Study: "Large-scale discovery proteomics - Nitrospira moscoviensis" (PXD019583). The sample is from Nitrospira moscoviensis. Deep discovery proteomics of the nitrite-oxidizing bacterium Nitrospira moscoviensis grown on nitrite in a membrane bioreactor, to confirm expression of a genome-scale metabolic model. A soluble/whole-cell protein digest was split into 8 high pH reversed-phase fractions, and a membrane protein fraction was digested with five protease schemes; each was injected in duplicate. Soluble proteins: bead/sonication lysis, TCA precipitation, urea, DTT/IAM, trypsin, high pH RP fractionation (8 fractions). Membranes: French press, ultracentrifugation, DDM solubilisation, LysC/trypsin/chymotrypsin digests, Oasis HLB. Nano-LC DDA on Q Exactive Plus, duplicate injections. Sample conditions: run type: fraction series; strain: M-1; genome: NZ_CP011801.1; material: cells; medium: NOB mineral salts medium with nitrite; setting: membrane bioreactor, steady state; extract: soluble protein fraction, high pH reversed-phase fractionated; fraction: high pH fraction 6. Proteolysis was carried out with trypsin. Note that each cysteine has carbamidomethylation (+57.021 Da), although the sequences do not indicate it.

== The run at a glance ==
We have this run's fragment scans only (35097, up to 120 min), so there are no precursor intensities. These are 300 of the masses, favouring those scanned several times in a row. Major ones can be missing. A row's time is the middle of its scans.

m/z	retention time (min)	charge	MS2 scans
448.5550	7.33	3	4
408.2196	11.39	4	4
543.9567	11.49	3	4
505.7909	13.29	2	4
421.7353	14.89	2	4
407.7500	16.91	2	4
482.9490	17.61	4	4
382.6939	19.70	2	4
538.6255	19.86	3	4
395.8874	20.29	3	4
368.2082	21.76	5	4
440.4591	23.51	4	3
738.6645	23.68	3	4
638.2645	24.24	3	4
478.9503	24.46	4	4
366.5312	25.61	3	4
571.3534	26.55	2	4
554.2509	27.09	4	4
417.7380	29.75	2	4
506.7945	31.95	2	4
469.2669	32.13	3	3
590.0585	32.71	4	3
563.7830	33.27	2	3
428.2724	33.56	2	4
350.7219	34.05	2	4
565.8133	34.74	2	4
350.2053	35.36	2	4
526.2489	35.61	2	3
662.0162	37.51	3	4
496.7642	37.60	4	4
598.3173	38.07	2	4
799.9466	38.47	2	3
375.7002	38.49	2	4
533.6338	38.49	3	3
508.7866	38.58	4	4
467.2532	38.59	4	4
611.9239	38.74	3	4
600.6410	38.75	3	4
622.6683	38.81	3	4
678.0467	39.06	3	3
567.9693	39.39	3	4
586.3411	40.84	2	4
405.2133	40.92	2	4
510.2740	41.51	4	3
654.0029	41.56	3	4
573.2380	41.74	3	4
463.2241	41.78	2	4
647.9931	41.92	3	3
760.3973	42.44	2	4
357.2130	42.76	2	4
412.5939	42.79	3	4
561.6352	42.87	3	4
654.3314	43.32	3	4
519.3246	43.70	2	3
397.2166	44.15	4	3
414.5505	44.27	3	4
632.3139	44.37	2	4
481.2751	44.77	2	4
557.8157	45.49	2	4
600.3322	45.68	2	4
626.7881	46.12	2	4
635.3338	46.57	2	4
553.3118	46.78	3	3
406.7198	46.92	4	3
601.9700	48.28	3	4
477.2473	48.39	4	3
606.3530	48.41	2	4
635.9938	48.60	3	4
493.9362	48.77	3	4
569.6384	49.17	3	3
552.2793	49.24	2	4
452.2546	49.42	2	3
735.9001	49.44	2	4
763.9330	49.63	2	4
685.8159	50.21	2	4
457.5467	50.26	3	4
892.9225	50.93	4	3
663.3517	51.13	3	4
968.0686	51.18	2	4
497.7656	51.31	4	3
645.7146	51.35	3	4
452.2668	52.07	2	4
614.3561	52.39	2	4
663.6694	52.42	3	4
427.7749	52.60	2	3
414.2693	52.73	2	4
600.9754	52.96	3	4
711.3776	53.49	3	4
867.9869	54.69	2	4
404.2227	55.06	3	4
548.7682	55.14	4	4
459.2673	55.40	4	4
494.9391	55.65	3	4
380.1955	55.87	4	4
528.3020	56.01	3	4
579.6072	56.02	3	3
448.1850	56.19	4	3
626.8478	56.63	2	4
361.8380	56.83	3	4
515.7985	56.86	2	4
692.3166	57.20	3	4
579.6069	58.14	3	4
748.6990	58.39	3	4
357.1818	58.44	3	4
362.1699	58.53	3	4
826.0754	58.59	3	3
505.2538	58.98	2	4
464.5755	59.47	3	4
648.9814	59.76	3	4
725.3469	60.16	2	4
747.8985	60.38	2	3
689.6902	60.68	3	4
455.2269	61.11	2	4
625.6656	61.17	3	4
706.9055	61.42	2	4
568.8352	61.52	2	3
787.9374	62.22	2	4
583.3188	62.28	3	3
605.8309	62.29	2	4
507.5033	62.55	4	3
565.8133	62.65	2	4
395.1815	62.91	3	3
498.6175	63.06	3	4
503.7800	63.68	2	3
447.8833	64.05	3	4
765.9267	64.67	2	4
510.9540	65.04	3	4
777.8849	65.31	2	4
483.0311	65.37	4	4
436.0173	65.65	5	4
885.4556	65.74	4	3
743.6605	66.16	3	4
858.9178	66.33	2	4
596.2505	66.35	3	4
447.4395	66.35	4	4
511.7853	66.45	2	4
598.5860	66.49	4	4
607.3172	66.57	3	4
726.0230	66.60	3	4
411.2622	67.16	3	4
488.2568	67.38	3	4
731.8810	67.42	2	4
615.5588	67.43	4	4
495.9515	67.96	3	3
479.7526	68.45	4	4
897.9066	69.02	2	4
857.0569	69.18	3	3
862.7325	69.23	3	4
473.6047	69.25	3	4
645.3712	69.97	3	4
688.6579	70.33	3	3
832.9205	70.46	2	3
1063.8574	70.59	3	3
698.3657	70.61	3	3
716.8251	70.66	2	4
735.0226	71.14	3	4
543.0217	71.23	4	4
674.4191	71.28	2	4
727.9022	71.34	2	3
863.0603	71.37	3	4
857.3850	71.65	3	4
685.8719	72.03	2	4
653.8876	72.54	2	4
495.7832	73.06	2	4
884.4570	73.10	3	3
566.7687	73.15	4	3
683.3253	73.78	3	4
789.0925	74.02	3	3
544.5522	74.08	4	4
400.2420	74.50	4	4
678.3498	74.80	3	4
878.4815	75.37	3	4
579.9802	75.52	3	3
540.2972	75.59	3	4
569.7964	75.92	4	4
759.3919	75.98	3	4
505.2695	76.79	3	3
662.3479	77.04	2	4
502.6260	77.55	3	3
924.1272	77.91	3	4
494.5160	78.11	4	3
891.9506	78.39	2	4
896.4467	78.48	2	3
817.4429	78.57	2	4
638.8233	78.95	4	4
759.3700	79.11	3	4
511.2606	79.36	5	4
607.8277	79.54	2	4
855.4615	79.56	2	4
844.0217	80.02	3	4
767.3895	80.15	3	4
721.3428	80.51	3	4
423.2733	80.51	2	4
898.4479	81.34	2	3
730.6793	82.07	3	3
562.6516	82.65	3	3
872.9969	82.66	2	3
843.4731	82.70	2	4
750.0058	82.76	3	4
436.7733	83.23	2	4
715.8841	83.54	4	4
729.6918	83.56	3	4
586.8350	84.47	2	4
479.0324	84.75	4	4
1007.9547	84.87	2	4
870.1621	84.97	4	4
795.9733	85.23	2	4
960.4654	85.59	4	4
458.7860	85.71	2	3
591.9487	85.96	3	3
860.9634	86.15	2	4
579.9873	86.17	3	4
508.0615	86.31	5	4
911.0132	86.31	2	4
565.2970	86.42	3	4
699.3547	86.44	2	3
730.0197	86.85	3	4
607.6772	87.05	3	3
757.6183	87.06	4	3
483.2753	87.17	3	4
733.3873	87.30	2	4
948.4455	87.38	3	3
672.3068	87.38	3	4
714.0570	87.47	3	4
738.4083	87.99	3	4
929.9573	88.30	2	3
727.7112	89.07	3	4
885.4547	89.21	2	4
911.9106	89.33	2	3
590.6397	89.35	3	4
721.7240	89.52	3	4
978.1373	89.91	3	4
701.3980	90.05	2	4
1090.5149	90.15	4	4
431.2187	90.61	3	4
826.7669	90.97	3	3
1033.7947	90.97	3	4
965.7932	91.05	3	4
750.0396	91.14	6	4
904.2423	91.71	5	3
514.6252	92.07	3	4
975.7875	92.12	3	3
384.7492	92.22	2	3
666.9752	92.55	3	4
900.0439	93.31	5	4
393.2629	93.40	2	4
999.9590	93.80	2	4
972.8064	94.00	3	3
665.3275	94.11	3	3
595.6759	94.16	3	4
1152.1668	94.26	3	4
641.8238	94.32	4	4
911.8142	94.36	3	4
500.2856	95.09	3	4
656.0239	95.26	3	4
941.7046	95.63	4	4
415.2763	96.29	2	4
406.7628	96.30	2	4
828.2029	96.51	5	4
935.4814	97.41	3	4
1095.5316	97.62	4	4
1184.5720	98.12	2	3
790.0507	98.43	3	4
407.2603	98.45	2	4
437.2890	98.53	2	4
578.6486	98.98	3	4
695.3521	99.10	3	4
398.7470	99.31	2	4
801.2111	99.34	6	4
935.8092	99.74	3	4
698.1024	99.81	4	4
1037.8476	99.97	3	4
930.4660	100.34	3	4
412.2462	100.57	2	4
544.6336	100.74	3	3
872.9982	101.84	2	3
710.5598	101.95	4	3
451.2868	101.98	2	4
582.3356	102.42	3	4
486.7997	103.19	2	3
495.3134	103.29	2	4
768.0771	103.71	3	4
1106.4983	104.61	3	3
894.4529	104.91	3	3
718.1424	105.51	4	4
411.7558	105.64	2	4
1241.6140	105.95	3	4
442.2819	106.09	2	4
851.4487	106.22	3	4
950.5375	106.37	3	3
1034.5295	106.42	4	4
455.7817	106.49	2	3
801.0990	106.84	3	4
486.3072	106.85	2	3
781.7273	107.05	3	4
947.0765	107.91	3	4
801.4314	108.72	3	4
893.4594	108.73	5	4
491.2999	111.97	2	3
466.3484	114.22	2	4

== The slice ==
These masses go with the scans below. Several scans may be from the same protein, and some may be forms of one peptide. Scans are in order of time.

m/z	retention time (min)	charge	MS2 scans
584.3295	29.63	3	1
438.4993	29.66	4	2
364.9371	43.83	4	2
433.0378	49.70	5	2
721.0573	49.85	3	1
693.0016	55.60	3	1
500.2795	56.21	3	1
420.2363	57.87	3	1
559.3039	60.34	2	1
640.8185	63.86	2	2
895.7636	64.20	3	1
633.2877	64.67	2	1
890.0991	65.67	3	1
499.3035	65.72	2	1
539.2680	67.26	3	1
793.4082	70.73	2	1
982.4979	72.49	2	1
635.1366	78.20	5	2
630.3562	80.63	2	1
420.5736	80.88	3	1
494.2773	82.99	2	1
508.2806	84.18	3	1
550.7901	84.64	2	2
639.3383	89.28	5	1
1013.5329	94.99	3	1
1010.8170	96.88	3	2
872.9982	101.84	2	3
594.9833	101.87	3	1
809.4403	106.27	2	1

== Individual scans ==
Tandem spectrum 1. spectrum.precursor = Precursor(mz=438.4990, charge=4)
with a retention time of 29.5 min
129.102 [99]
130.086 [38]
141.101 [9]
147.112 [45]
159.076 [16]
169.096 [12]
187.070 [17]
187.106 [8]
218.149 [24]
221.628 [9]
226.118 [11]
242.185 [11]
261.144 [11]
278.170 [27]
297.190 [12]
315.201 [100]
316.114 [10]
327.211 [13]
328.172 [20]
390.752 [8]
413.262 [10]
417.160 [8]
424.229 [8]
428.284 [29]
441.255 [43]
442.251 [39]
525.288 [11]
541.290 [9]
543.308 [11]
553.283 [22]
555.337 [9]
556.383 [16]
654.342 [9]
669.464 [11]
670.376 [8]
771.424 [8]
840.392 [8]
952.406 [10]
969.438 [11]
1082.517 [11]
Assigned peaks: y3+ (315.201) | y1-H2O+ (129.102) | y1+ (147.112) | b4+ (441.255) | y1-NH3+ (130.086) | y4+ (428.284) | y2+ (218.149) | int(GRN) (328.172) | int(GE) (187.070) | y5+ (556.383) | int(TG) (159.076) | b3+ (327.211) | int(PA) (169.096) | y3-H2O+ (297.190) | y6+ (669.464) | b10+ (1082.517) | int(PQ) (226.118) | b5-NH3++ (261.144) | y10++ (543.308) | int(IK) (242.185) | a4+ (413.262) | int(GEE) (316.114) | int(PA-CO) (141.101) | y7-H2O++ (390.752) | int(TGEE) (417.160) | b4-NH3+ (424.229)
Putative peptide: IGRNPQTGEEIKIPAK (99%)
From: Viral histone-like protein (hupB, A0A0K2GIF8)

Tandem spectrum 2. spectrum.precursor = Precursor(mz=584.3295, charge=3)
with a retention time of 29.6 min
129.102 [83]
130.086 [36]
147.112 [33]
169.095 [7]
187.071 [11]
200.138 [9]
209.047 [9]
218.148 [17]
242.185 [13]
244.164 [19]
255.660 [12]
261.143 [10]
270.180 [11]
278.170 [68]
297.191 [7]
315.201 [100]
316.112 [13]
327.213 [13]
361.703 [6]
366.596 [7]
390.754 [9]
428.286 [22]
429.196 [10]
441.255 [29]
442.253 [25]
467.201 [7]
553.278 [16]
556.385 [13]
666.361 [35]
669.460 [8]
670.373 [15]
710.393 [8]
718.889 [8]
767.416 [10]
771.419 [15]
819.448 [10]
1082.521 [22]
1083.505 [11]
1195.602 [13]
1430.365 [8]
Same neutral mass as scan 1, in a different charge state and at about the same time. Recurring here: scan 1's b4+, b10+, y1+, y2+, y3+, y4+, y5+ and y6+.
Assigned peaks: y3+ (315.201) | y1-H2O+ (129.102) | y1-NH3+ (130.086) | b6+ (666.361) | y1+ (147.112) | b4+ (441.255) | y4+ (428.286) | b10+ (1082.521) | y2+ (218.148) | b3+ (327.213) | y5+ (556.385) | int(IK) (242.185) | int(GEE) (316.112) | b11+ (1195.602) | y5-NH3++ (270.180) | int(GE) (187.071) | b7+ (767.416) | int(GEEI) (429.196) | b5-NH3++ (261.143) | y15++ (819.448) | y7-H2O++ (390.754) | y2-H2O+ (200.138) | y6+ (669.460) | b13++ (718.889) | b13-NH3++ (710.393) | int(PA) (169.095) | y3-H2O+ (297.191)
Putative peptide: IGRNPQTGEEIKIPAK (99%)
From: Viral histone-like protein (hupB, A0A0K2GIF8)

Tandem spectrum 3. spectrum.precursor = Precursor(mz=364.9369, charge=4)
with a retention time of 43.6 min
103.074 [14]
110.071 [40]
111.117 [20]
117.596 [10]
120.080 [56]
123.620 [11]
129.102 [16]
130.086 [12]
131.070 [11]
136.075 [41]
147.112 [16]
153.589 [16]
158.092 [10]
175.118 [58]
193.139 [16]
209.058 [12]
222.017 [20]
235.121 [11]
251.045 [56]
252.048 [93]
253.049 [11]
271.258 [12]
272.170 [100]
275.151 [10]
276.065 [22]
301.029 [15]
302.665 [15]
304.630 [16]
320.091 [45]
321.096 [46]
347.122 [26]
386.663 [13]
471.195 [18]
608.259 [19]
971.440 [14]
Assigned peaks: y2+ (272.170) | y1+ (175.118) | imm. F (120.080) | imm. Y (136.075) | imm. H (110.071) | b5+ (608.259) | b4+ (471.195) | b5++ (304.630) | y1-NH3+ (158.092)
Putative peptide: GHEFHYSTLIPR (90%)
From: Cobyrinate a,c-diamide synthase (cbiA, A0A0K2GBA6)

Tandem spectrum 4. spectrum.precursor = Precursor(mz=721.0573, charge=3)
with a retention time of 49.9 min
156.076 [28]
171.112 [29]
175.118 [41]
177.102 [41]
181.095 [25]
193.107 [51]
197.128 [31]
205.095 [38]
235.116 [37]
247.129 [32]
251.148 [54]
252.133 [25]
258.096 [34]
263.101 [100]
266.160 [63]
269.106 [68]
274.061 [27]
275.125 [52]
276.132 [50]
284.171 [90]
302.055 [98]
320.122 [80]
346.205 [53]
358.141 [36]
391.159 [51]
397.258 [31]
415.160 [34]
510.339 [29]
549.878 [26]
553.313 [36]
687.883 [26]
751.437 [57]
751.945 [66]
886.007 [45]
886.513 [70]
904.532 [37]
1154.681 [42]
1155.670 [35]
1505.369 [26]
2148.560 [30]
Assigned peaks: y2+ (284.171) | int(GFD) (320.122) | y8-H2O+ (886.513) | y13++ 13C (751.945) | y2-H2O+ (266.160) | y13++ (751.437) | b4+ (391.159) | b3+ (276.132) | y16++ (886.007) | y10+ (1154.681) | y8+ (904.532) | y3+ (397.258) | y4+ (510.339)
Putative peptide: AGFDPTAPHLHLGHTVLIHK (90%)
From: Tyrosine--tRNA ligase (tyrS, A0A0K2GCB0)

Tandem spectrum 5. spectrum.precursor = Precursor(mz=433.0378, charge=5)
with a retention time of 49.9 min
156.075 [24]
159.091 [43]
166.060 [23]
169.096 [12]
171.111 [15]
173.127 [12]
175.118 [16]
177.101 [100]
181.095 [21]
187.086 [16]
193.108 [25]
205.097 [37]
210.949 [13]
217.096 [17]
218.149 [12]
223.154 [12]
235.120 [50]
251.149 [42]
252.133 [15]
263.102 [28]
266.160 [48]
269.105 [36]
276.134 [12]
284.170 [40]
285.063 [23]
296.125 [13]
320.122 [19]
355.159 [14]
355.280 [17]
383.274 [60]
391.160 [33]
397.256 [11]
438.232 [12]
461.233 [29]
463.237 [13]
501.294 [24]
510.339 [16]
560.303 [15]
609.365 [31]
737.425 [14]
Same neutral mass as scan 4, at another charge and at about the same time. The peaks in common include scan 4's b3+, b4+, y2+, y3+ and y4+.
Assigned peaks: y2-H2O+ (266.160) | y2+ (284.170) | b4+ (391.160) | y13+++ (501.294) | y4+ (510.339) | b3+ (276.134) | y3+ (397.256)
Putative peptide: AGFDPTAPHLHLGHTVLIHK (90%)
From: Tyrosine--tRNA ligase (tyrS, A0A0K2GCB0)

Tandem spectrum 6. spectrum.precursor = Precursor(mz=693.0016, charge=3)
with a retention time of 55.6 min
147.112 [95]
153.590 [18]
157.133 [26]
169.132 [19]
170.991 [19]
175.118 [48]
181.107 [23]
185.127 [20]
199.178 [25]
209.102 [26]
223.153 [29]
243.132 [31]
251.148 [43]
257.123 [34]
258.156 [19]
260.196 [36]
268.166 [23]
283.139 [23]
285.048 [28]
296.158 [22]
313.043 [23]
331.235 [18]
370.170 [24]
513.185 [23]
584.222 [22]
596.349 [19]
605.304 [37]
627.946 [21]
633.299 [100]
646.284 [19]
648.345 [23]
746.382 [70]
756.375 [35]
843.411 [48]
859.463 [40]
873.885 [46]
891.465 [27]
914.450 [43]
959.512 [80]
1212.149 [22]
Assigned peaks: b6+ (633.299) | y1+ (147.112) | b7+ (746.382) | y7+ (843.411) | b16++ (873.885) | y8+ (914.450) | int(HL) (251.148) | b8+ (859.463) | a6+ (605.304) | y2+ (260.196) | y6+ (756.375) | int(LE) (243.132) | int(HL-CO) (223.153) | int(AL-CO) (157.133) | int(AH) (209.102) | int(SCHQ) (513.185) | int(AH-CO) (181.107) | a3+ (268.166) | b3+ (296.158) | int(AL) (185.127) | y5+ (596.349) | y3+ (331.235)
Putative peptide: [Gln->pyro-Glu]-QALEAHLLSGCASCHQALK (99%)
From: Regulator of SigK (NITMOv2_2458, A0A0K2GD38)

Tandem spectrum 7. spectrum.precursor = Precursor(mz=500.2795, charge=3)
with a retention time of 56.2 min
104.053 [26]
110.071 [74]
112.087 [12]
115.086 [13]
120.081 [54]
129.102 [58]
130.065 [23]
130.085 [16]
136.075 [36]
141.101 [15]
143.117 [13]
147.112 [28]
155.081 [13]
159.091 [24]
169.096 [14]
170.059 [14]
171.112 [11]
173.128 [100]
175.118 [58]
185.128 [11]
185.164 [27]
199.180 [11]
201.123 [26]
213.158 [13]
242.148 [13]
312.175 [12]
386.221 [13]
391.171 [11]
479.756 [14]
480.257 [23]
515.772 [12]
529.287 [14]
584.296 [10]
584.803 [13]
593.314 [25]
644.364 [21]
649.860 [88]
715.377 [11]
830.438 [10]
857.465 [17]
Assigned peaks: a2+ (173.128) | y10++ (649.860) | y1+ (175.118) | b2+ (201.123) | y9++ (593.314) | y8++ (529.287) | y9-NH3++ (584.803) | imm. R-NH3 (112.087)
Putative peptide: SLLQLRDELQQR (90%)
From: Regulator of SigK (NITMOv2_2458, A0A0K2GD38)

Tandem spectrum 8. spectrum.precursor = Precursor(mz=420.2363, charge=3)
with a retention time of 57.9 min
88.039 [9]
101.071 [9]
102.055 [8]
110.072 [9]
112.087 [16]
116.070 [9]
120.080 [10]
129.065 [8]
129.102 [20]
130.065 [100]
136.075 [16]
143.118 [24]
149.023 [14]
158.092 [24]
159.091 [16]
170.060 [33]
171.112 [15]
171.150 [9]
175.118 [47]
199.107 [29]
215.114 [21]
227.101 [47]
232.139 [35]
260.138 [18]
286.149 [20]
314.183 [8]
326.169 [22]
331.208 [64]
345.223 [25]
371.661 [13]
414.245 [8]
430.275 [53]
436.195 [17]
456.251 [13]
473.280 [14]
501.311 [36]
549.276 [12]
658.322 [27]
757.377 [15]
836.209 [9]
Assigned peaks: y3+ (331.208) | y4+ (430.275) | y1+ (175.118) | y5+ (501.311) | y2+ (232.139) | b5+ (658.322) | b2++ (158.092) | y2-NH3+ (215.114) | imm. W (159.091) | imm. R-NH3 (112.087) | b6+ (757.377) | imm. D (88.039) | y3-NH3+ (314.183)
Putative peptide: KWDLDVAVVGR isolated at M+1 (99%)
From: Phosphoribosylformylglycinamidine synthase subunit PurL (purL, A0A0K2G9U4)

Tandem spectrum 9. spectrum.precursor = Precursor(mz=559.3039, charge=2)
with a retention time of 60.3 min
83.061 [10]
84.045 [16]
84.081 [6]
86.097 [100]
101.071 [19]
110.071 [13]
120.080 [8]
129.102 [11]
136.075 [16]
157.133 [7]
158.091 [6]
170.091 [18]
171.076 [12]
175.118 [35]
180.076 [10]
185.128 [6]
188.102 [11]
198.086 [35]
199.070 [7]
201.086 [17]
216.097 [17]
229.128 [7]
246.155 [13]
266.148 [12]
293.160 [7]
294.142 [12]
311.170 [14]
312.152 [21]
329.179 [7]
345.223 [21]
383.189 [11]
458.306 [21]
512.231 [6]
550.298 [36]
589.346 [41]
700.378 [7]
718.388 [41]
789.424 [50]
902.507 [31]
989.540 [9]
Assigned peaks: imm. L/I (86.097) | y7+ (789.424) | y6+ (718.388) | y5+ (589.346) | precursor-H2O++ (550.298) | b2-H2O+ (198.086) | y1+ (175.118) | y8+ (902.507) | y4+ (458.306) | y3+ (345.223) | b3-NH3+ (312.152) | a1+ (101.071) | b2+ (216.097) | int(AE) (201.086) | imm. E-H2O (84.045) | b3-H2O+ (311.170) | y2+ (246.155) | a2+ (188.102) | b4-NH3+ (383.189) | y9+ (989.540) | b2-NH3+ (199.070) | int(LA-CO) (157.133) | b3+ (329.179) | y6-H2O+ (700.378) | y2-NH3+ (229.128) | int(LA) (185.128) | y1-NH3+ (158.091) | b5-NH3+ (512.231)
Putative peptide: QSLAEMIVAR (99%)
From: Tyrosine--tRNA ligase (tyrS, A0A0K2GCB0)

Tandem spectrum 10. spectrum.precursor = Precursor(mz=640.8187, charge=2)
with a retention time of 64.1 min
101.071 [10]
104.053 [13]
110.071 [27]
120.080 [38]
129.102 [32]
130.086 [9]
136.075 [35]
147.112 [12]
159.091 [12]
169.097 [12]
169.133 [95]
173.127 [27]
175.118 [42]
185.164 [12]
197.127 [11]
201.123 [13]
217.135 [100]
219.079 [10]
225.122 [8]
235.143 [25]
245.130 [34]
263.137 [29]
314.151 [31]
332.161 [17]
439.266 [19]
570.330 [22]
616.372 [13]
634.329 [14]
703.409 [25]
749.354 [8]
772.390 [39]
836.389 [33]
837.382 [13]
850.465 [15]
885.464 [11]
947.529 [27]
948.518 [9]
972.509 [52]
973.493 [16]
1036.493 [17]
Assigned peaks: a2+ (217.135) | y1+ (175.118) | y7-CH4SO+ (772.390) | b2+ (245.130) | y7+ (836.389) | b3-H2O+ (314.151) | y5-CH4SO+ (570.330) | y9+ (1036.493) | b3+ (332.161) | y5+ (634.329) | imm. M (104.053) | imm. Q (101.071) | y6+ (749.354)
Putative peptide: LMSISDALM[Oxidation]QR (99%)
From: Tyrosine--tRNA ligase (tyrS, A0A0K2GCB0)

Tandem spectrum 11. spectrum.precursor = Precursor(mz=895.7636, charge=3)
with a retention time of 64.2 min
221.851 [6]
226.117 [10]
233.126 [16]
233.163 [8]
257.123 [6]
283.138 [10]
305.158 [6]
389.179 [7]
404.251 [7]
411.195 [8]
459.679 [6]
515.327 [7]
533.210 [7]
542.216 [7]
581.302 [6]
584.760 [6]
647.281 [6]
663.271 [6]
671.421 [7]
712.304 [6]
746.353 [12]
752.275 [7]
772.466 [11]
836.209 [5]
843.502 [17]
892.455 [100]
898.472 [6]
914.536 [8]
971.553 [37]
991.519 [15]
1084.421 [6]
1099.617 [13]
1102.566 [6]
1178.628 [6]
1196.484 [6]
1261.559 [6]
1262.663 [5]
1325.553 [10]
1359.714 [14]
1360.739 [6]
Assigned peaks: y11+ (971.553) | y9+ (843.502) | y14+ (1359.714) | y12+ (1099.617) | y8+ (772.466) | b11+ (1325.553) | y10+ (914.536) | int(PYQ) (389.179) | b9++ (542.216) | y5+ (515.327) | b9-H2O++ (533.210) | b6+ (752.275) | y7+ (671.421) | int(QGA) (257.123) | b11++ (663.271) | b11-CH4SO+ (1261.559) | b8-H2O++ (459.679) | y13+ (1262.663)
Putative peptide: M[Oxidation]ESHNHPSFIEPYQGAATGVGGILR isolated at M+1 (90%)
From: Phosphoribosylformylglycinamidine synthase subunit PurL (purL, A0A0K2G9U4)

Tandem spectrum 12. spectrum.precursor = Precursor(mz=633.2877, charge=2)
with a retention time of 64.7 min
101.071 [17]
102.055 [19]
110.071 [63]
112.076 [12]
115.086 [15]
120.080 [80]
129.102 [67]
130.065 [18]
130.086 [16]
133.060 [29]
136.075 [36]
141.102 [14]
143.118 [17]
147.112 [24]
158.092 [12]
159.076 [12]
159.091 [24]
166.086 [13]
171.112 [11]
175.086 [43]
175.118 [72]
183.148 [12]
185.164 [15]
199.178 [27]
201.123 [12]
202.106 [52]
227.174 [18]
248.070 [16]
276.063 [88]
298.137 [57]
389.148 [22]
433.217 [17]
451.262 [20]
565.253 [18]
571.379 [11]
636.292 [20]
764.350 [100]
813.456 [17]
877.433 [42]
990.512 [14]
Assigned peaks: y8+ (764.350) | b2+ (276.063) | y1+ (175.118) | y9+ (877.433) | b3+ (389.148) | y6+ (636.292) | y5+ (565.253) | a2+ (248.070) | y10+ (990.512) | y1-NH3+ (158.092)
Putative peptide: DCLLGAAGMMAR (90%)
From: Cobyrinate a,c-diamide synthase (cbiA, A0A0K2GBA6)

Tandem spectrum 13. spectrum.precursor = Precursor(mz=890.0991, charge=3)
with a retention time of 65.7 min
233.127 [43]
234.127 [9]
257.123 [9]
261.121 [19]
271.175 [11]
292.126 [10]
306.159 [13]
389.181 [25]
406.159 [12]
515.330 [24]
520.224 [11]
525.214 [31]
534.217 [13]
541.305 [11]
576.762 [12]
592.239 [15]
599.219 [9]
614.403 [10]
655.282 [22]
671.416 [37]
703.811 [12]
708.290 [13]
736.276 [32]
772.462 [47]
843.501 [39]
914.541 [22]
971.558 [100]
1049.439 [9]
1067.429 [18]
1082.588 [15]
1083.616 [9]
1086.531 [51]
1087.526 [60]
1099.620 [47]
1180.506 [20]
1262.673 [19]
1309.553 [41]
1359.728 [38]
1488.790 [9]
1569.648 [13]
Assigned peaks: y11+ (971.558) | y8+ (772.462) | y12+ (1099.620) | int(PY-CO) (233.127) | b11+ (1309.553) | y9+ (843.501) | y14+ (1359.728) | y7+ (671.416) | b6+ (736.276) | b9-H2O++ (525.214) | int(PYQ) (389.181) | y5+ (515.330) | b11++ (655.282) | y10+ (914.541) | b10+ (1180.506) | y13+ (1262.673) | int(PY) (261.121) | b9+ (1067.429) | y12-NH3+ (1082.588) | b9++ (534.217) | b13+ (1569.648) | b12++ (703.811) | y2-NH3+ (271.175) | y12-H2O++ (541.305) | int(YQ) (292.126) | y6+ (614.403) | y15+ (1488.790) | int(QGA) (257.123) | b5+ (599.219)
Putative peptide: MESHNHPSFIEPYQGAATGVGGILR (99%)
From: Phosphoribosylformylglycinamidine synthase subunit PurL (purL, A0A0K2G9U4)

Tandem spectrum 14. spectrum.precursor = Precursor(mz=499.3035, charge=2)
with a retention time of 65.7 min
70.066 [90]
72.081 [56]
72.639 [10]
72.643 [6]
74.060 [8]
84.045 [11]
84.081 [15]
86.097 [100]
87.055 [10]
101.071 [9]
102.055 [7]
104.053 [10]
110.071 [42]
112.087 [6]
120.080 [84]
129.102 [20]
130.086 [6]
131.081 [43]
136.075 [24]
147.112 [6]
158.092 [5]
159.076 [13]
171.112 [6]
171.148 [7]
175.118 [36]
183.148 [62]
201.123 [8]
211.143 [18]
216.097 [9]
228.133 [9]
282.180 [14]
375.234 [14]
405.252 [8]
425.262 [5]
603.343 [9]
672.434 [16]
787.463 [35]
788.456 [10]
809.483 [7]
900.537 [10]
Assigned peaks: imm. L/I (86.097) | imm. P (70.066) | a2+ (183.148) | y1+ (175.118) | y7+ (787.463) | b2+ (211.143) | y3+ (375.234) | b3+ (282.180) | y5+ (603.343) | int(SL) (201.123) | imm. R-NH3 (112.087) | y1-NH3+ (158.092)
Putative peptide: PIALLDSLR (99%)
From: Phosphoribosylformylglycinamidine synthase subunit PurL (purL, A0A0K2G9U4)

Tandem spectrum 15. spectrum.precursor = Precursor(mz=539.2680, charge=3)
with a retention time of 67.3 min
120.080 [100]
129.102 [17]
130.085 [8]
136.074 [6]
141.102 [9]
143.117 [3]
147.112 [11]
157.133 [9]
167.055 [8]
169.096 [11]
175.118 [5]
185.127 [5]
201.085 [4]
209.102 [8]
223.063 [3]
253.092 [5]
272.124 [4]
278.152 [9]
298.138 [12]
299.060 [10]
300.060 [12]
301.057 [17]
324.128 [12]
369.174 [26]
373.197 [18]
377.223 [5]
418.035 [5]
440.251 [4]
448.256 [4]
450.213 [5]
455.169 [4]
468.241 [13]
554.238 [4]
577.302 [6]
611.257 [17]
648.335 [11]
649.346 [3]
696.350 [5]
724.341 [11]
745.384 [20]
Assigned peaks: imm. F (120.080) | int(PAEA) (369.174) | y7+ (745.384) | y7++ (373.197) | y1-H2O+ (129.102) | b6+ (611.257) | int(PAEAV) (468.241) | int(PAE) (298.138) | b3+ (324.128) | b7+ (724.341) | y6+ (648.335) | int(PA) (169.096) | y1+ (147.112) | y2+ (278.152) | int(PA-CO) (141.102) | y1-NH3+ (130.085) | b2+ (209.102) | y5+ (577.302) | a7+ (696.350) | int(HD) (253.092) | y3+ (377.223) | int(AEA) (272.124) | y4+ (448.256) | b4+ (455.169) | b5+ (554.238) | int(AE) (201.085)
Putative peptide: AHDMVGLFPAEAVMK (99%)
From: Cobyrinate a,c-diamide synthase (cbiA, A0A0K2GBA6)

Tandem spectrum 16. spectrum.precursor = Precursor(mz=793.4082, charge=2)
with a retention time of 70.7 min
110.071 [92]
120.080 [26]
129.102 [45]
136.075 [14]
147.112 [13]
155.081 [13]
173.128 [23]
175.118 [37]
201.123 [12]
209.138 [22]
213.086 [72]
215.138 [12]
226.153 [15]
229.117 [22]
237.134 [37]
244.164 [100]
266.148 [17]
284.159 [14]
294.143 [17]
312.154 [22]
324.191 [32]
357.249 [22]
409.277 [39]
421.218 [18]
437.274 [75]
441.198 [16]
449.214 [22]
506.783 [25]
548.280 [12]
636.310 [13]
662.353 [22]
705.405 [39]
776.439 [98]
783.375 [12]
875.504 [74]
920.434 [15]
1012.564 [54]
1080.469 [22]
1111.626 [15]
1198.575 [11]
Assigned peaks: y7+ (776.439) | imm. H (110.071) | y8+ (875.504) | y9+ (1012.564) | y6+ (705.405) | y1+ (175.118) | imm. F (120.080) | y9++ (506.783) | int(PDV) (312.154) | y12++ (662.353) | int(PDVH) (449.214) | b9-H2O+ (920.434) | y10+ (1111.626) | int(PDVHV) (548.280)
Putative peptide: FDPDVHVAGVLFNR (99%)
From: Cobyrinate a,c-diamide synthase (cbiA, A0A0K2GBA6)

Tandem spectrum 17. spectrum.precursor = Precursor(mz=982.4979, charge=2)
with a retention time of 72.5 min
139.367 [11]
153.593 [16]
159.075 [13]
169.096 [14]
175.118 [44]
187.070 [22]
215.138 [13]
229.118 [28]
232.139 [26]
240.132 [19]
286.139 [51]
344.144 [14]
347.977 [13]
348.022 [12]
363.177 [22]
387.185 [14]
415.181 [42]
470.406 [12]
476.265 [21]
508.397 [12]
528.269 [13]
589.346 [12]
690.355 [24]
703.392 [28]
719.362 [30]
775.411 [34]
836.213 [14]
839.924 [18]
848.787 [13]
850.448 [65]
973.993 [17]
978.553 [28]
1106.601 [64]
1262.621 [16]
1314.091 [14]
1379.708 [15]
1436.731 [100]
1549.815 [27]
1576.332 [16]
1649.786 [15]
Assigned peaks: y13+ (1436.731) | y7+ (850.448) | y9+ (1106.601) | b3+ (286.139) | y1+ (175.118) | b4+ (415.181) | y14++ (775.411) | y8+ (978.553) | int(VE) (229.118) | y6+ (703.392) | y14+ (1549.815) | y2+ (232.139) | y12++ (690.355) | b2+ (187.070) | y3+ (363.177) | y4+ (476.265) | y15++ (839.924) | precursor-NH3++ (973.993) | y12+ (1379.708) | a4+ (387.185) | int(DVE) (344.144) | a2+ (159.075) | b5+ (528.269) | y5+ (589.346)
Putative peptide: ADVELGGTDQKFNLLMGR (99%)
From: Tyrosine--tRNA ligase (tyrS, A0A0K2GCB0)

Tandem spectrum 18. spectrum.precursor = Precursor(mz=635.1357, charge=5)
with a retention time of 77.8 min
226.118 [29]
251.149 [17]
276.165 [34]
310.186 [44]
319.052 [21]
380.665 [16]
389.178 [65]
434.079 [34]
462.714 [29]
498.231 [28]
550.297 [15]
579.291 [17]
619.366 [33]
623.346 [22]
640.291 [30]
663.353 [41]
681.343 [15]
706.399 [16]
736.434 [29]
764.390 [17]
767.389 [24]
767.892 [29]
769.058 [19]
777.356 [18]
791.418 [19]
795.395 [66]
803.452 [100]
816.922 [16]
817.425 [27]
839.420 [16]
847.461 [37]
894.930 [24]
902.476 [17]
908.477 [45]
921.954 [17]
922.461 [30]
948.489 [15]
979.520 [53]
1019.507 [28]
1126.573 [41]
Assigned peaks: y7+ (803.452) | y5++ (310.186) | y5+ (619.366) | y6+ (706.399)
Putative peptide: AAAETIDVDRVEALAHGAGHLASLPSPPHLR (60%)
From: Cobyrinate a,c-diamide synthase (cbiA, A0A0K2GBA6), if the peptide is right

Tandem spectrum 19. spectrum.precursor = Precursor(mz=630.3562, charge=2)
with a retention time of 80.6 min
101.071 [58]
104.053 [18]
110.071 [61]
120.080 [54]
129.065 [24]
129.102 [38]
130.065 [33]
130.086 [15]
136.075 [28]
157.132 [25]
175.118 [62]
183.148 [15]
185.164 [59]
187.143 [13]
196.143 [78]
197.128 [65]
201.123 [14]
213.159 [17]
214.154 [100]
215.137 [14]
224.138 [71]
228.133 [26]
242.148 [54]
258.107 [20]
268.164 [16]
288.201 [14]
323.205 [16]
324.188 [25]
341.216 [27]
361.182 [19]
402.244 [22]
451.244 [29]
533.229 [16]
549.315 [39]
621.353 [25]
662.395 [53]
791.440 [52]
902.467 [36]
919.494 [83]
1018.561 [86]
Assigned peaks: a2+ (214.154) | y8+ (1018.561) | y7+ (919.494) | b2-H2O+ (224.138) | y1+ (175.118) | int(LV-CO) (185.164) | a1+ (101.071) | imm. F (120.080) | b2+ (242.148) | y5+ (662.395) | y6+ (791.440) | y4+ (549.315) | y7-NH3+ (902.467) | y7-H2O++ (451.244) | b3+ (341.216) | int(VQ) (228.133) | precursor-H2O++ (621.353) | b3-NH3+ (324.188) | y3+ (402.244) | int(QE) (258.107) | int(LV) (213.159) | b3-H2O+ (323.205) | y2+ (288.201)
Putative peptide: QLVQELFNLR (99%)
From: Large ribosomal subunit protein uL29 (rpmC, A0A0K2GAK8)

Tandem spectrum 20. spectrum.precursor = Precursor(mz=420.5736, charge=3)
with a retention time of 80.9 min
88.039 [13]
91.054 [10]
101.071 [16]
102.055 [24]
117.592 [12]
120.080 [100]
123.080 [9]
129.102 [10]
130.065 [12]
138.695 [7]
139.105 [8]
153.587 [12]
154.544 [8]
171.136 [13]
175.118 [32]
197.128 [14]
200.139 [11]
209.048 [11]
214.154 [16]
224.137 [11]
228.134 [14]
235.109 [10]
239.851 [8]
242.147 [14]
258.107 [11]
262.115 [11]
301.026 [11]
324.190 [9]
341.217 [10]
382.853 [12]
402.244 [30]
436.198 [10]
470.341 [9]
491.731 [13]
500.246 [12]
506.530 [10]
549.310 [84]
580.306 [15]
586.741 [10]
Same neutral mass as scan 19, in a different charge state and at about the same time. Shared peaks include scan 19's b2+, b3+, y1+, y3+ and y4+.
Assigned peaks: imm. F (120.080) | y4+ (549.310) | y1+ (175.118) | y3+ (402.244) | imm. E (102.055) | a1+ (101.071) | a2+ (214.154) | b5-H2O+ (580.306) | int(VQ) (228.134) | b2+ (242.147) | b2-H2O+ (224.137) | int(QE) (258.107) | int(VQ-CO) (200.139) | int(FN) (262.115) | b3+ (341.217) | b3-NH3+ (324.190)
Putative peptide: QLVQELFNLR (99%)
From: Large ribosomal subunit protein uL29 (rpmC, A0A0K2GAK8)

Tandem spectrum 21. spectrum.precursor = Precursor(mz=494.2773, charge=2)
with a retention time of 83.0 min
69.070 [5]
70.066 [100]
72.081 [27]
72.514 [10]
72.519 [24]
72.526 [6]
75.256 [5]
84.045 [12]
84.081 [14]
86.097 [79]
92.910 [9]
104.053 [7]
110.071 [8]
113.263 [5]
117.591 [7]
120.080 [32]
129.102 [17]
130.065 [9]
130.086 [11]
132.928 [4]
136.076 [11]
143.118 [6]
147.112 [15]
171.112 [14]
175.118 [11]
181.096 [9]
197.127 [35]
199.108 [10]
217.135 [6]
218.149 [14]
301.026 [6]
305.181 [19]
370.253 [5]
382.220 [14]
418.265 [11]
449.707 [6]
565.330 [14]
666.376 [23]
Assigned peaks: imm. P (70.066) | imm. L/I (86.097) | a2+ (197.127) | imm. F (120.080) | y6+ (666.376) | y3+ (305.181) | y1-H2O+ (129.102) | y1+ (147.112) | imm. K-NH3 (84.081) | y5+ (565.330) | y7++ (382.220) | y2+ (218.149) | int(PT-CO) (171.112) | a1+ (84.045) | y4+ (418.265) | y1-NH3+ (130.086) | int(PT) (199.108) | int(PT-H2O) (181.096)
Putative peptide: [Gln->pyro-Glu]-QLPTFLSAK (99%)
From: Regulator of SigK (NITMOv2_2458, A0A0K2GD38)

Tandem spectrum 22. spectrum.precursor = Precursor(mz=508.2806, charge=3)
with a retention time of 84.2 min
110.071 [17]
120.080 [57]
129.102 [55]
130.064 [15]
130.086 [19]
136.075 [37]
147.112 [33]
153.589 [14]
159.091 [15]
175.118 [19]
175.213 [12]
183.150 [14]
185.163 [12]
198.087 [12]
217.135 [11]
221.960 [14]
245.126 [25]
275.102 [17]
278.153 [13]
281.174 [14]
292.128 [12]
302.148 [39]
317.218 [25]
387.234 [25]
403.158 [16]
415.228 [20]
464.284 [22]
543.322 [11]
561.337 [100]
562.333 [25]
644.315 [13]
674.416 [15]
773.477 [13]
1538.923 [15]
Assigned peaks: y5+ (561.337) | imm. F (120.080) | y1-H2O+ (129.102) | int(PFG) (302.148) | imm. Y (136.075) | y1+ (147.112) | y3+ (317.218) | int(PF) (245.126) | y4+ (464.284) | y1-NH3+ (130.086) | b2-H2O+ (275.102) | b3-H2O+ (403.158) | y6+ (674.416) | y5++ (281.174) | y7+ (773.477) | int(YQ) (292.128) | int(PF-CO) (217.135)
Putative peptide: EYQSVAAVLPFGLK isolated at M+1 (90%)
From: Regulator of SigK (NITMOv2_2458, A0A0K2GD38)

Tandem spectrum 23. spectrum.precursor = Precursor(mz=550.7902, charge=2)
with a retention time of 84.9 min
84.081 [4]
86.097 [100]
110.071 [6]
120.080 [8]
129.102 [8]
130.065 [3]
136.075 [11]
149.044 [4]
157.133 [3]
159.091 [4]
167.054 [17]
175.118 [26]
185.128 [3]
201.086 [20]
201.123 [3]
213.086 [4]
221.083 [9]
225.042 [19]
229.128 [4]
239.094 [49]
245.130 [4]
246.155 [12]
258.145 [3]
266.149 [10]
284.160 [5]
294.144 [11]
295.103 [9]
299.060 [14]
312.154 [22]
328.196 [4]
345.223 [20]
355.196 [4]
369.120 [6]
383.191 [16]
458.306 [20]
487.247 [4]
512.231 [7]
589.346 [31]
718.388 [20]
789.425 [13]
Relative to scan 9, this peptide measures about 17.03 Da lighter. The peaks in common include that scan's y1+, y2+, y3+, y4+, y5+, y6+ and y7+. Shifted by that mass: that scan's b3+ to 312.154.
Assigned peaks: imm. L/I (86.097) | y5+ (589.346) | y1+ (175.118) | b3+ (312.154) | y4+ (458.306) | y3+ (345.223) | y6+ (718.388) | int(AE) (201.086) | b4+ (383.191) | y7+ (789.425) | y2+ (246.155) | b3-H2O+ (294.144) | b5+ (512.231) | a3+ (284.160) | y2-NH3+ (229.128) | int(MI) (245.130) | a4+ (355.196) | y3-NH3+ (328.196) | int(SL) (201.123) | int(LA-CO) (157.133) | int(LA) (185.128)
Putative peptide: [Gln->pyro-Glu]-QSLAEMIVAR (99%)
From: Tyrosine--tRNA ligase (tyrS, A0A0K2GCB0)

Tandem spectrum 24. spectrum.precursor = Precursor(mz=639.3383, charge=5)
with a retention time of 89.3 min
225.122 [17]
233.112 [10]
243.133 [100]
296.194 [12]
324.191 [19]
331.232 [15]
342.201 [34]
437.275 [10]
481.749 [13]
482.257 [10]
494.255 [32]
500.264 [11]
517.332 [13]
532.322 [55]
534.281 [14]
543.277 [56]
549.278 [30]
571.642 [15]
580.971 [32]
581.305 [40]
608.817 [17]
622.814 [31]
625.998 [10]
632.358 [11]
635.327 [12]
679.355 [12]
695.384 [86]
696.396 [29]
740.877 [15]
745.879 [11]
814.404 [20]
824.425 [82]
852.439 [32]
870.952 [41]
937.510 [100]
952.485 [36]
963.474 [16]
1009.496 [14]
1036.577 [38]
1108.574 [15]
Assigned peaks: b13+++ (543.277) | b14++ (870.952) | b14+++ 13C (581.305) | b15++ (952.485) | b12+++ (494.255) | y8+ (852.439) | b14+++ (580.971) | b13++ (814.404) | y9-NH3+ (963.474) | b12++ (740.877) | y3+ (331.232) | y9-H2O++ (481.749) | y5+ (517.332) | b15+++ (635.327) | y6+ (632.358)
Putative peptide: RFEEQKPISVHEFLYPLVQGYDSVALK (90%)
From: Tyrosine--tRNA ligase (tyrS, A0A0K2GCB0)
Likely also present: ELVLEYPFLR, 2+, precursor 639.86. Ions: b2+ (243.133) | b3+ (342.201) | y4+ (532.322) | y5+ (695.384) | y6+ (824.425) | y7+ (937.510) | y8+ (1036.577)

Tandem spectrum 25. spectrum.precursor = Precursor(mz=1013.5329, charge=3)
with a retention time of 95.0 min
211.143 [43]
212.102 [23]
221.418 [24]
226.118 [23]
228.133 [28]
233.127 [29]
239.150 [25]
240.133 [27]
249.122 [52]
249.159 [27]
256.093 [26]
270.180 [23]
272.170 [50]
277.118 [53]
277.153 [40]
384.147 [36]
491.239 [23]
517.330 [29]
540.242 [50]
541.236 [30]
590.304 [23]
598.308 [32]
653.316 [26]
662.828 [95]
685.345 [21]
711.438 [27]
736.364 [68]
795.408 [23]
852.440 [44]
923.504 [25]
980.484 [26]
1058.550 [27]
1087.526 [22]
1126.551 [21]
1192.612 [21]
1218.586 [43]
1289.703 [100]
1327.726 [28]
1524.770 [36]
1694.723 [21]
Assigned peaks: y12+ (1289.703) | b11++ (662.828) | b12++ (736.364) | b2+ (277.118) | a2+ (249.122) | y8+ (852.440) | b10++ (598.308) | y5+ (517.330) | b9+ (1058.550)
Putative peptide: FEEQKPISVHEFLYPLVQGYDSVALK isolated at M+2 (90%)
From: Tyrosine--tRNA ligase (tyrS, A0A0K2GCB0)

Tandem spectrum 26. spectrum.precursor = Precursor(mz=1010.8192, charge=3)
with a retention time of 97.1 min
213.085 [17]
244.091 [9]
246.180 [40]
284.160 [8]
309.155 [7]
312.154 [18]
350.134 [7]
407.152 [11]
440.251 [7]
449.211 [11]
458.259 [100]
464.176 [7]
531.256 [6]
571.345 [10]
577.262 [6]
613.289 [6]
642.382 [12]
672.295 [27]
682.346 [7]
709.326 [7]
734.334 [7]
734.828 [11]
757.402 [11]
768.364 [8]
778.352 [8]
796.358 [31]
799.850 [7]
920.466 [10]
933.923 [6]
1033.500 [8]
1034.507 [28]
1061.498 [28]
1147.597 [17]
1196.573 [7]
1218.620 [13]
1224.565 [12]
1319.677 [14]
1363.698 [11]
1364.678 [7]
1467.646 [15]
Assigned peaks: y4+ (458.259) | y2+ (246.180) | b6+ (796.358) | y9+ (1034.507) | b9+ (1061.498) | int(PPAYQD) (672.295) | int(PDV) (312.154) | y10+ (1147.597) | int(PD) (213.085) | b12+ (1467.646) | y12+ (1319.677) | y11+ (1218.620) | y6+ (642.382) | b10+ (1224.565) | b3+ (449.211) | int(YQD) (407.152) | y7+ (757.402) | y8+ (920.466) | y5+ (571.345) | int(QD) (244.091) | a6+ (768.364) | b6-H2O+ (778.352) | a9+ (1033.500) | b5+ (709.326) | a10+ (1196.573) | b12++ (734.334) | b13++ (799.850) | y4-H2O+ (440.251) | int(NYDA) (464.176) | int(YDA) (350.134) | b16-NH3++ (933.923) | b9++ (531.256)
Putative peptide: YERPYSPPAYQDMLTALNYDALPDVK (99%)
From: Phosphoribosylformylglycinamidine synthase subunit PurL (purL, A0A0K2G9U4)

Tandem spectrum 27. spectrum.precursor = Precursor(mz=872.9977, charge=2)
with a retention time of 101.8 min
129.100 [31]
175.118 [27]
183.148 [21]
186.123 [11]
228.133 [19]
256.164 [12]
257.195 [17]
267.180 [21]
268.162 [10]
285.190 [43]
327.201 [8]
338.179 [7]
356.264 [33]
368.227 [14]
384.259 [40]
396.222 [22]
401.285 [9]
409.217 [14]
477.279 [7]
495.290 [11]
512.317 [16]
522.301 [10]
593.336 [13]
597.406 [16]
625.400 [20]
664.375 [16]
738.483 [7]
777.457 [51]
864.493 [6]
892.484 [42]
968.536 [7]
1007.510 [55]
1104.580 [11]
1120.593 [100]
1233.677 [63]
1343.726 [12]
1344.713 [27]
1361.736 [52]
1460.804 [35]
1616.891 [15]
Assigned peaks: y10+ (1120.593) | y11+ (1233.677) | y9+ (1007.510) | y12+ (1361.736) | y7+ (777.457) | b3+ (285.190) | y8+ (892.484) | b4+ (384.259) | y13+ (1460.804) | a4+ (356.264) | y1+ (175.118) | y12-NH3+ (1344.713) | b3-H2O+ (267.180) | b6+ (625.400) | int(VQ) (228.133) | a3+ (257.195) | a6+ (597.406) | b5+ (512.317) | y6+ (664.375) | y15+ (1616.891) | y3+ (409.217) | y5+ (593.336) | int(GVV) (256.164) | y12-H2O+ (1343.726) | b2+ (186.123) | b5-NH3+ (495.290) | y4+ (522.301) | b3-NH3+ (268.162) | int(VVQ) (327.201) | b9+ (968.536) | b7+ (738.483) | y2+ (338.179)
Putative peptide: KGVVQILDDLAALAYR (99%)
From: Viral histone-like protein (hupB, A0A0K2GIF8)

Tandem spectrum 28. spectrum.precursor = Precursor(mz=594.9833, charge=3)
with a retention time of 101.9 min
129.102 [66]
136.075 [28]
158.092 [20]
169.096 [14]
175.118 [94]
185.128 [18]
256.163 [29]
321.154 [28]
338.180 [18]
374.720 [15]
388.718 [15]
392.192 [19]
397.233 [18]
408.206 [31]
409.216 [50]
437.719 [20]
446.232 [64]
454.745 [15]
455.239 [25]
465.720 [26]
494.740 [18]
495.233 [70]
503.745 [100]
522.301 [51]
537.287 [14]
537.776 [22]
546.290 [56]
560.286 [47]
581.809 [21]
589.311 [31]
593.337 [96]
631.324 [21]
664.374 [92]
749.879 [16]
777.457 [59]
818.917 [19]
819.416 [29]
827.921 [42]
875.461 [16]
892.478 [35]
Relative to scan 27, the neutral mass is about 37.95 Da heavier. The peaks in common include scan 27's y1+, y2+, y3+, y4+, y5+, y6+, y7+ and y8+.
Assigned peaks: b9++ (503.745) | y5+ (593.337) | y1+ (175.118) | y6+ (664.374) | b9-NH3++ (495.233) | b8++ (446.232) | y7+ (777.457) | y4+ (522.301) | y3+ (409.216) | b10++ (560.286) | y15++ (827.921) | y8+ (892.478) | precursor-NH3+++ (589.311) | y15-NH3++ (819.416) | int(GVV) (256.163) | y2-NH3+ (321.154) | imm. Y (136.075) | b12++ (631.324) | y1-NH3+ (158.092) | b8-NH3++ (437.719) | y15-H2O++ (818.917) | y3-NH3+ (392.192) | b9-H2O++ (494.740) | y2+ (338.180) | int(LA) (185.128) | y13++ (749.879) | y8-NH3+ (875.461) | b2-NH3+ (169.096)
Putative peptide: KGVVQILDDLAALAYR with a calcium ion in place of two protons (+37.947 Da); the site is not settled (90%)
From: Viral histone-like protein (hupB, A0A0K2GIF8)

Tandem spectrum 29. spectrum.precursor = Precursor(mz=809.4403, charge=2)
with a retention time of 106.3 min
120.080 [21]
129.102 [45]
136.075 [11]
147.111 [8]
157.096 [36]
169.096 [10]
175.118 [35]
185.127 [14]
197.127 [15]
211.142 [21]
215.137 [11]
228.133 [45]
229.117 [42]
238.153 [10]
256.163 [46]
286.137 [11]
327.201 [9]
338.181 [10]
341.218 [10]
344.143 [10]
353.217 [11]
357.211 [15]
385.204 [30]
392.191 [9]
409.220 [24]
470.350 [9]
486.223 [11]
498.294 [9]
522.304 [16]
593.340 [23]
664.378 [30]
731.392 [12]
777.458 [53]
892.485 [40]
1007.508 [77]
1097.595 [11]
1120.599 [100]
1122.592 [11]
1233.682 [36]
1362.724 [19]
Relative to scan 27, this peptide measures about 127.11 Da lighter. The peaks in common include scan 27's y4+, y5+, y6+, y7+, y8+, y9+, y10+ and y11+. Shifted by that mass: scan 27's b5+ to 385.204 (b4+ here), b6+ to 498.294 (b5+ here).
Assigned peaks: y10+ (1120.599) | y9+ (1007.508) | y7+ (777.458) | b3+ (256.163) | a2+ (129.102) | int(VQ[Deamidated]) (229.117) | y8+ (892.485) | y11+ (1233.682) | b2+ (157.096) | y1+ (175.118) | b4+ (385.204) | y6+ (664.378) | y3+ (409.220) | y5+ (593.340) | y12+ (1362.724) | y4+ (522.304) | a4+ (357.211) | int(LA) (185.127) | y13++ (731.392) | imm. Y (136.075) | int(LDD) (344.143) | b3-H2O+ (238.153) | y2+ (338.181) | y3-NH3+ (392.191) | b5+ (498.294) | int(AALA) (327.201)
Putative peptide: GVVQ[Deamidated]ILDDLAALAYR (99%)
From: Viral histone-like protein (hupB, A0A0K2GIF8)

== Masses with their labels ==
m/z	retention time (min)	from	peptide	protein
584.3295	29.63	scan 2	IGRNPQTGEEIKIPAK	hupB
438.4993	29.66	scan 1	IGRNPQTGEEIKIPAK	hupB
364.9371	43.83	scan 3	GHEFHYSTLIPR	cbiA
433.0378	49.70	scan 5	AGFDPTAPHLHLGHTVLIHK	tyrS
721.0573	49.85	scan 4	AGFDPTAPHLHLGHTVLIHK	tyrS
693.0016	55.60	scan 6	[Gln->pyro-Glu]-QALEAHLLSGCASCHQALK	Regulator of SigK (A0A0K2GD38)
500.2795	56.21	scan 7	SLLQLRDELQQR	Regulator of SigK (A0A0K2GD38)
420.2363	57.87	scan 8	KWDLDVAVVGR isolated at M+1	purL
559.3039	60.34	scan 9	QSLAEMIVAR	tyrS
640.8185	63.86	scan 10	LMSISDALM[Oxidation]QR	tyrS
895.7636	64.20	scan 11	M[Oxidation]ESHNHPSFIEPYQGAATGVGGILR isolated at M+1	purL
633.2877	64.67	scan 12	DCLLGAAGMMAR	cbiA
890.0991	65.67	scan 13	MESHNHPSFIEPYQGAATGVGGILR	purL
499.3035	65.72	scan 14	PIALLDSLR	purL
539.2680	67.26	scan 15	AHDMVGLFPAEAVMK	cbiA
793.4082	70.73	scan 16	FDPDVHVAGVLFNR	cbiA
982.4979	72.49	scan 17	ADVELGGTDQKFNLLMGR	tyrS
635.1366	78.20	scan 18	AAAETIDVDRVEALAHGAGHLASLPSPPHLR (uncertain)	cbiA, if the peptide is right
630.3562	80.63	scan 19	QLVQELFNLR	rpmC
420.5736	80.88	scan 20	QLVQELFNLR	rpmC
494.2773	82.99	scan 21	[Gln->pyro-Glu]-QLPTFLSAK	Regulator of SigK (A0A0K2GD38)
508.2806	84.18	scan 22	EYQSVAAVLPFGLK isolated at M+1	Regulator of SigK (A0A0K2GD38)
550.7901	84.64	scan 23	[Gln->pyro-Glu]-QSLAEMIVAR	tyrS
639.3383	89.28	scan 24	RFEEQKPISVHEFLYPLVQGYDSVALK	tyrS
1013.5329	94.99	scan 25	FEEQKPISVHEFLYPLVQGYDSVALK isolated at M+2	tyrS
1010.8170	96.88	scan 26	YERPYSPPAYQDMLTALNYDALPDVK	purL
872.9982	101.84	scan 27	KGVVQILDDLAALAYR	hupB
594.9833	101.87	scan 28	KGVVQILDDLAALAYR + a calcium ion in place of two protons (+37.947 Da) (site open)	hupB
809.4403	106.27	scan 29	GVVQ[Deamidated]ILDDLAALAYR	hupB

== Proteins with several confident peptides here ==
- Scans 1, 2, 27, 28 and 29: 3 peptides of Viral histone-like protein (hupB, A0A0K2GIF8). These scans cover residues 23-38 and 61-76 of its 96 residues.
- Scans 3, 12, 15 and 16: 4 peptides of Cobyrinate a,c-diamide synthase (cbiA, A0A0K2GBA6). These scans cover residues 140-153, 351-365 and 381-404 of its 468 residues. Scan 18 may belong here too.
- Scans 4, 5, 9, 10, 17, 23, 24 and 25: 6 peptides of Tyrosine--tRNA ligase (tyrS, A0A0K2GCB0). These scans cover residues 42-61, 159-203, 252-262 and 285-294 of its 403 residues.
- Scans 6, 7, 21 and 22: 4 peptides of Regulator of SigK (NITMOv2_2458, A0A0K2GD38). These scans cover residues 24-56, 169-180 and 300-308 of its 333 residues.
- Scans 8, 11, 13, 14 and 26: 4 peptides of Phosphoribosylformylglycinamidine synthase subunit PurL (purL, A0A0K2G9U4). These scans cover residues 87-111, 120-128, 330-340 and 371-396 of its 743 residues.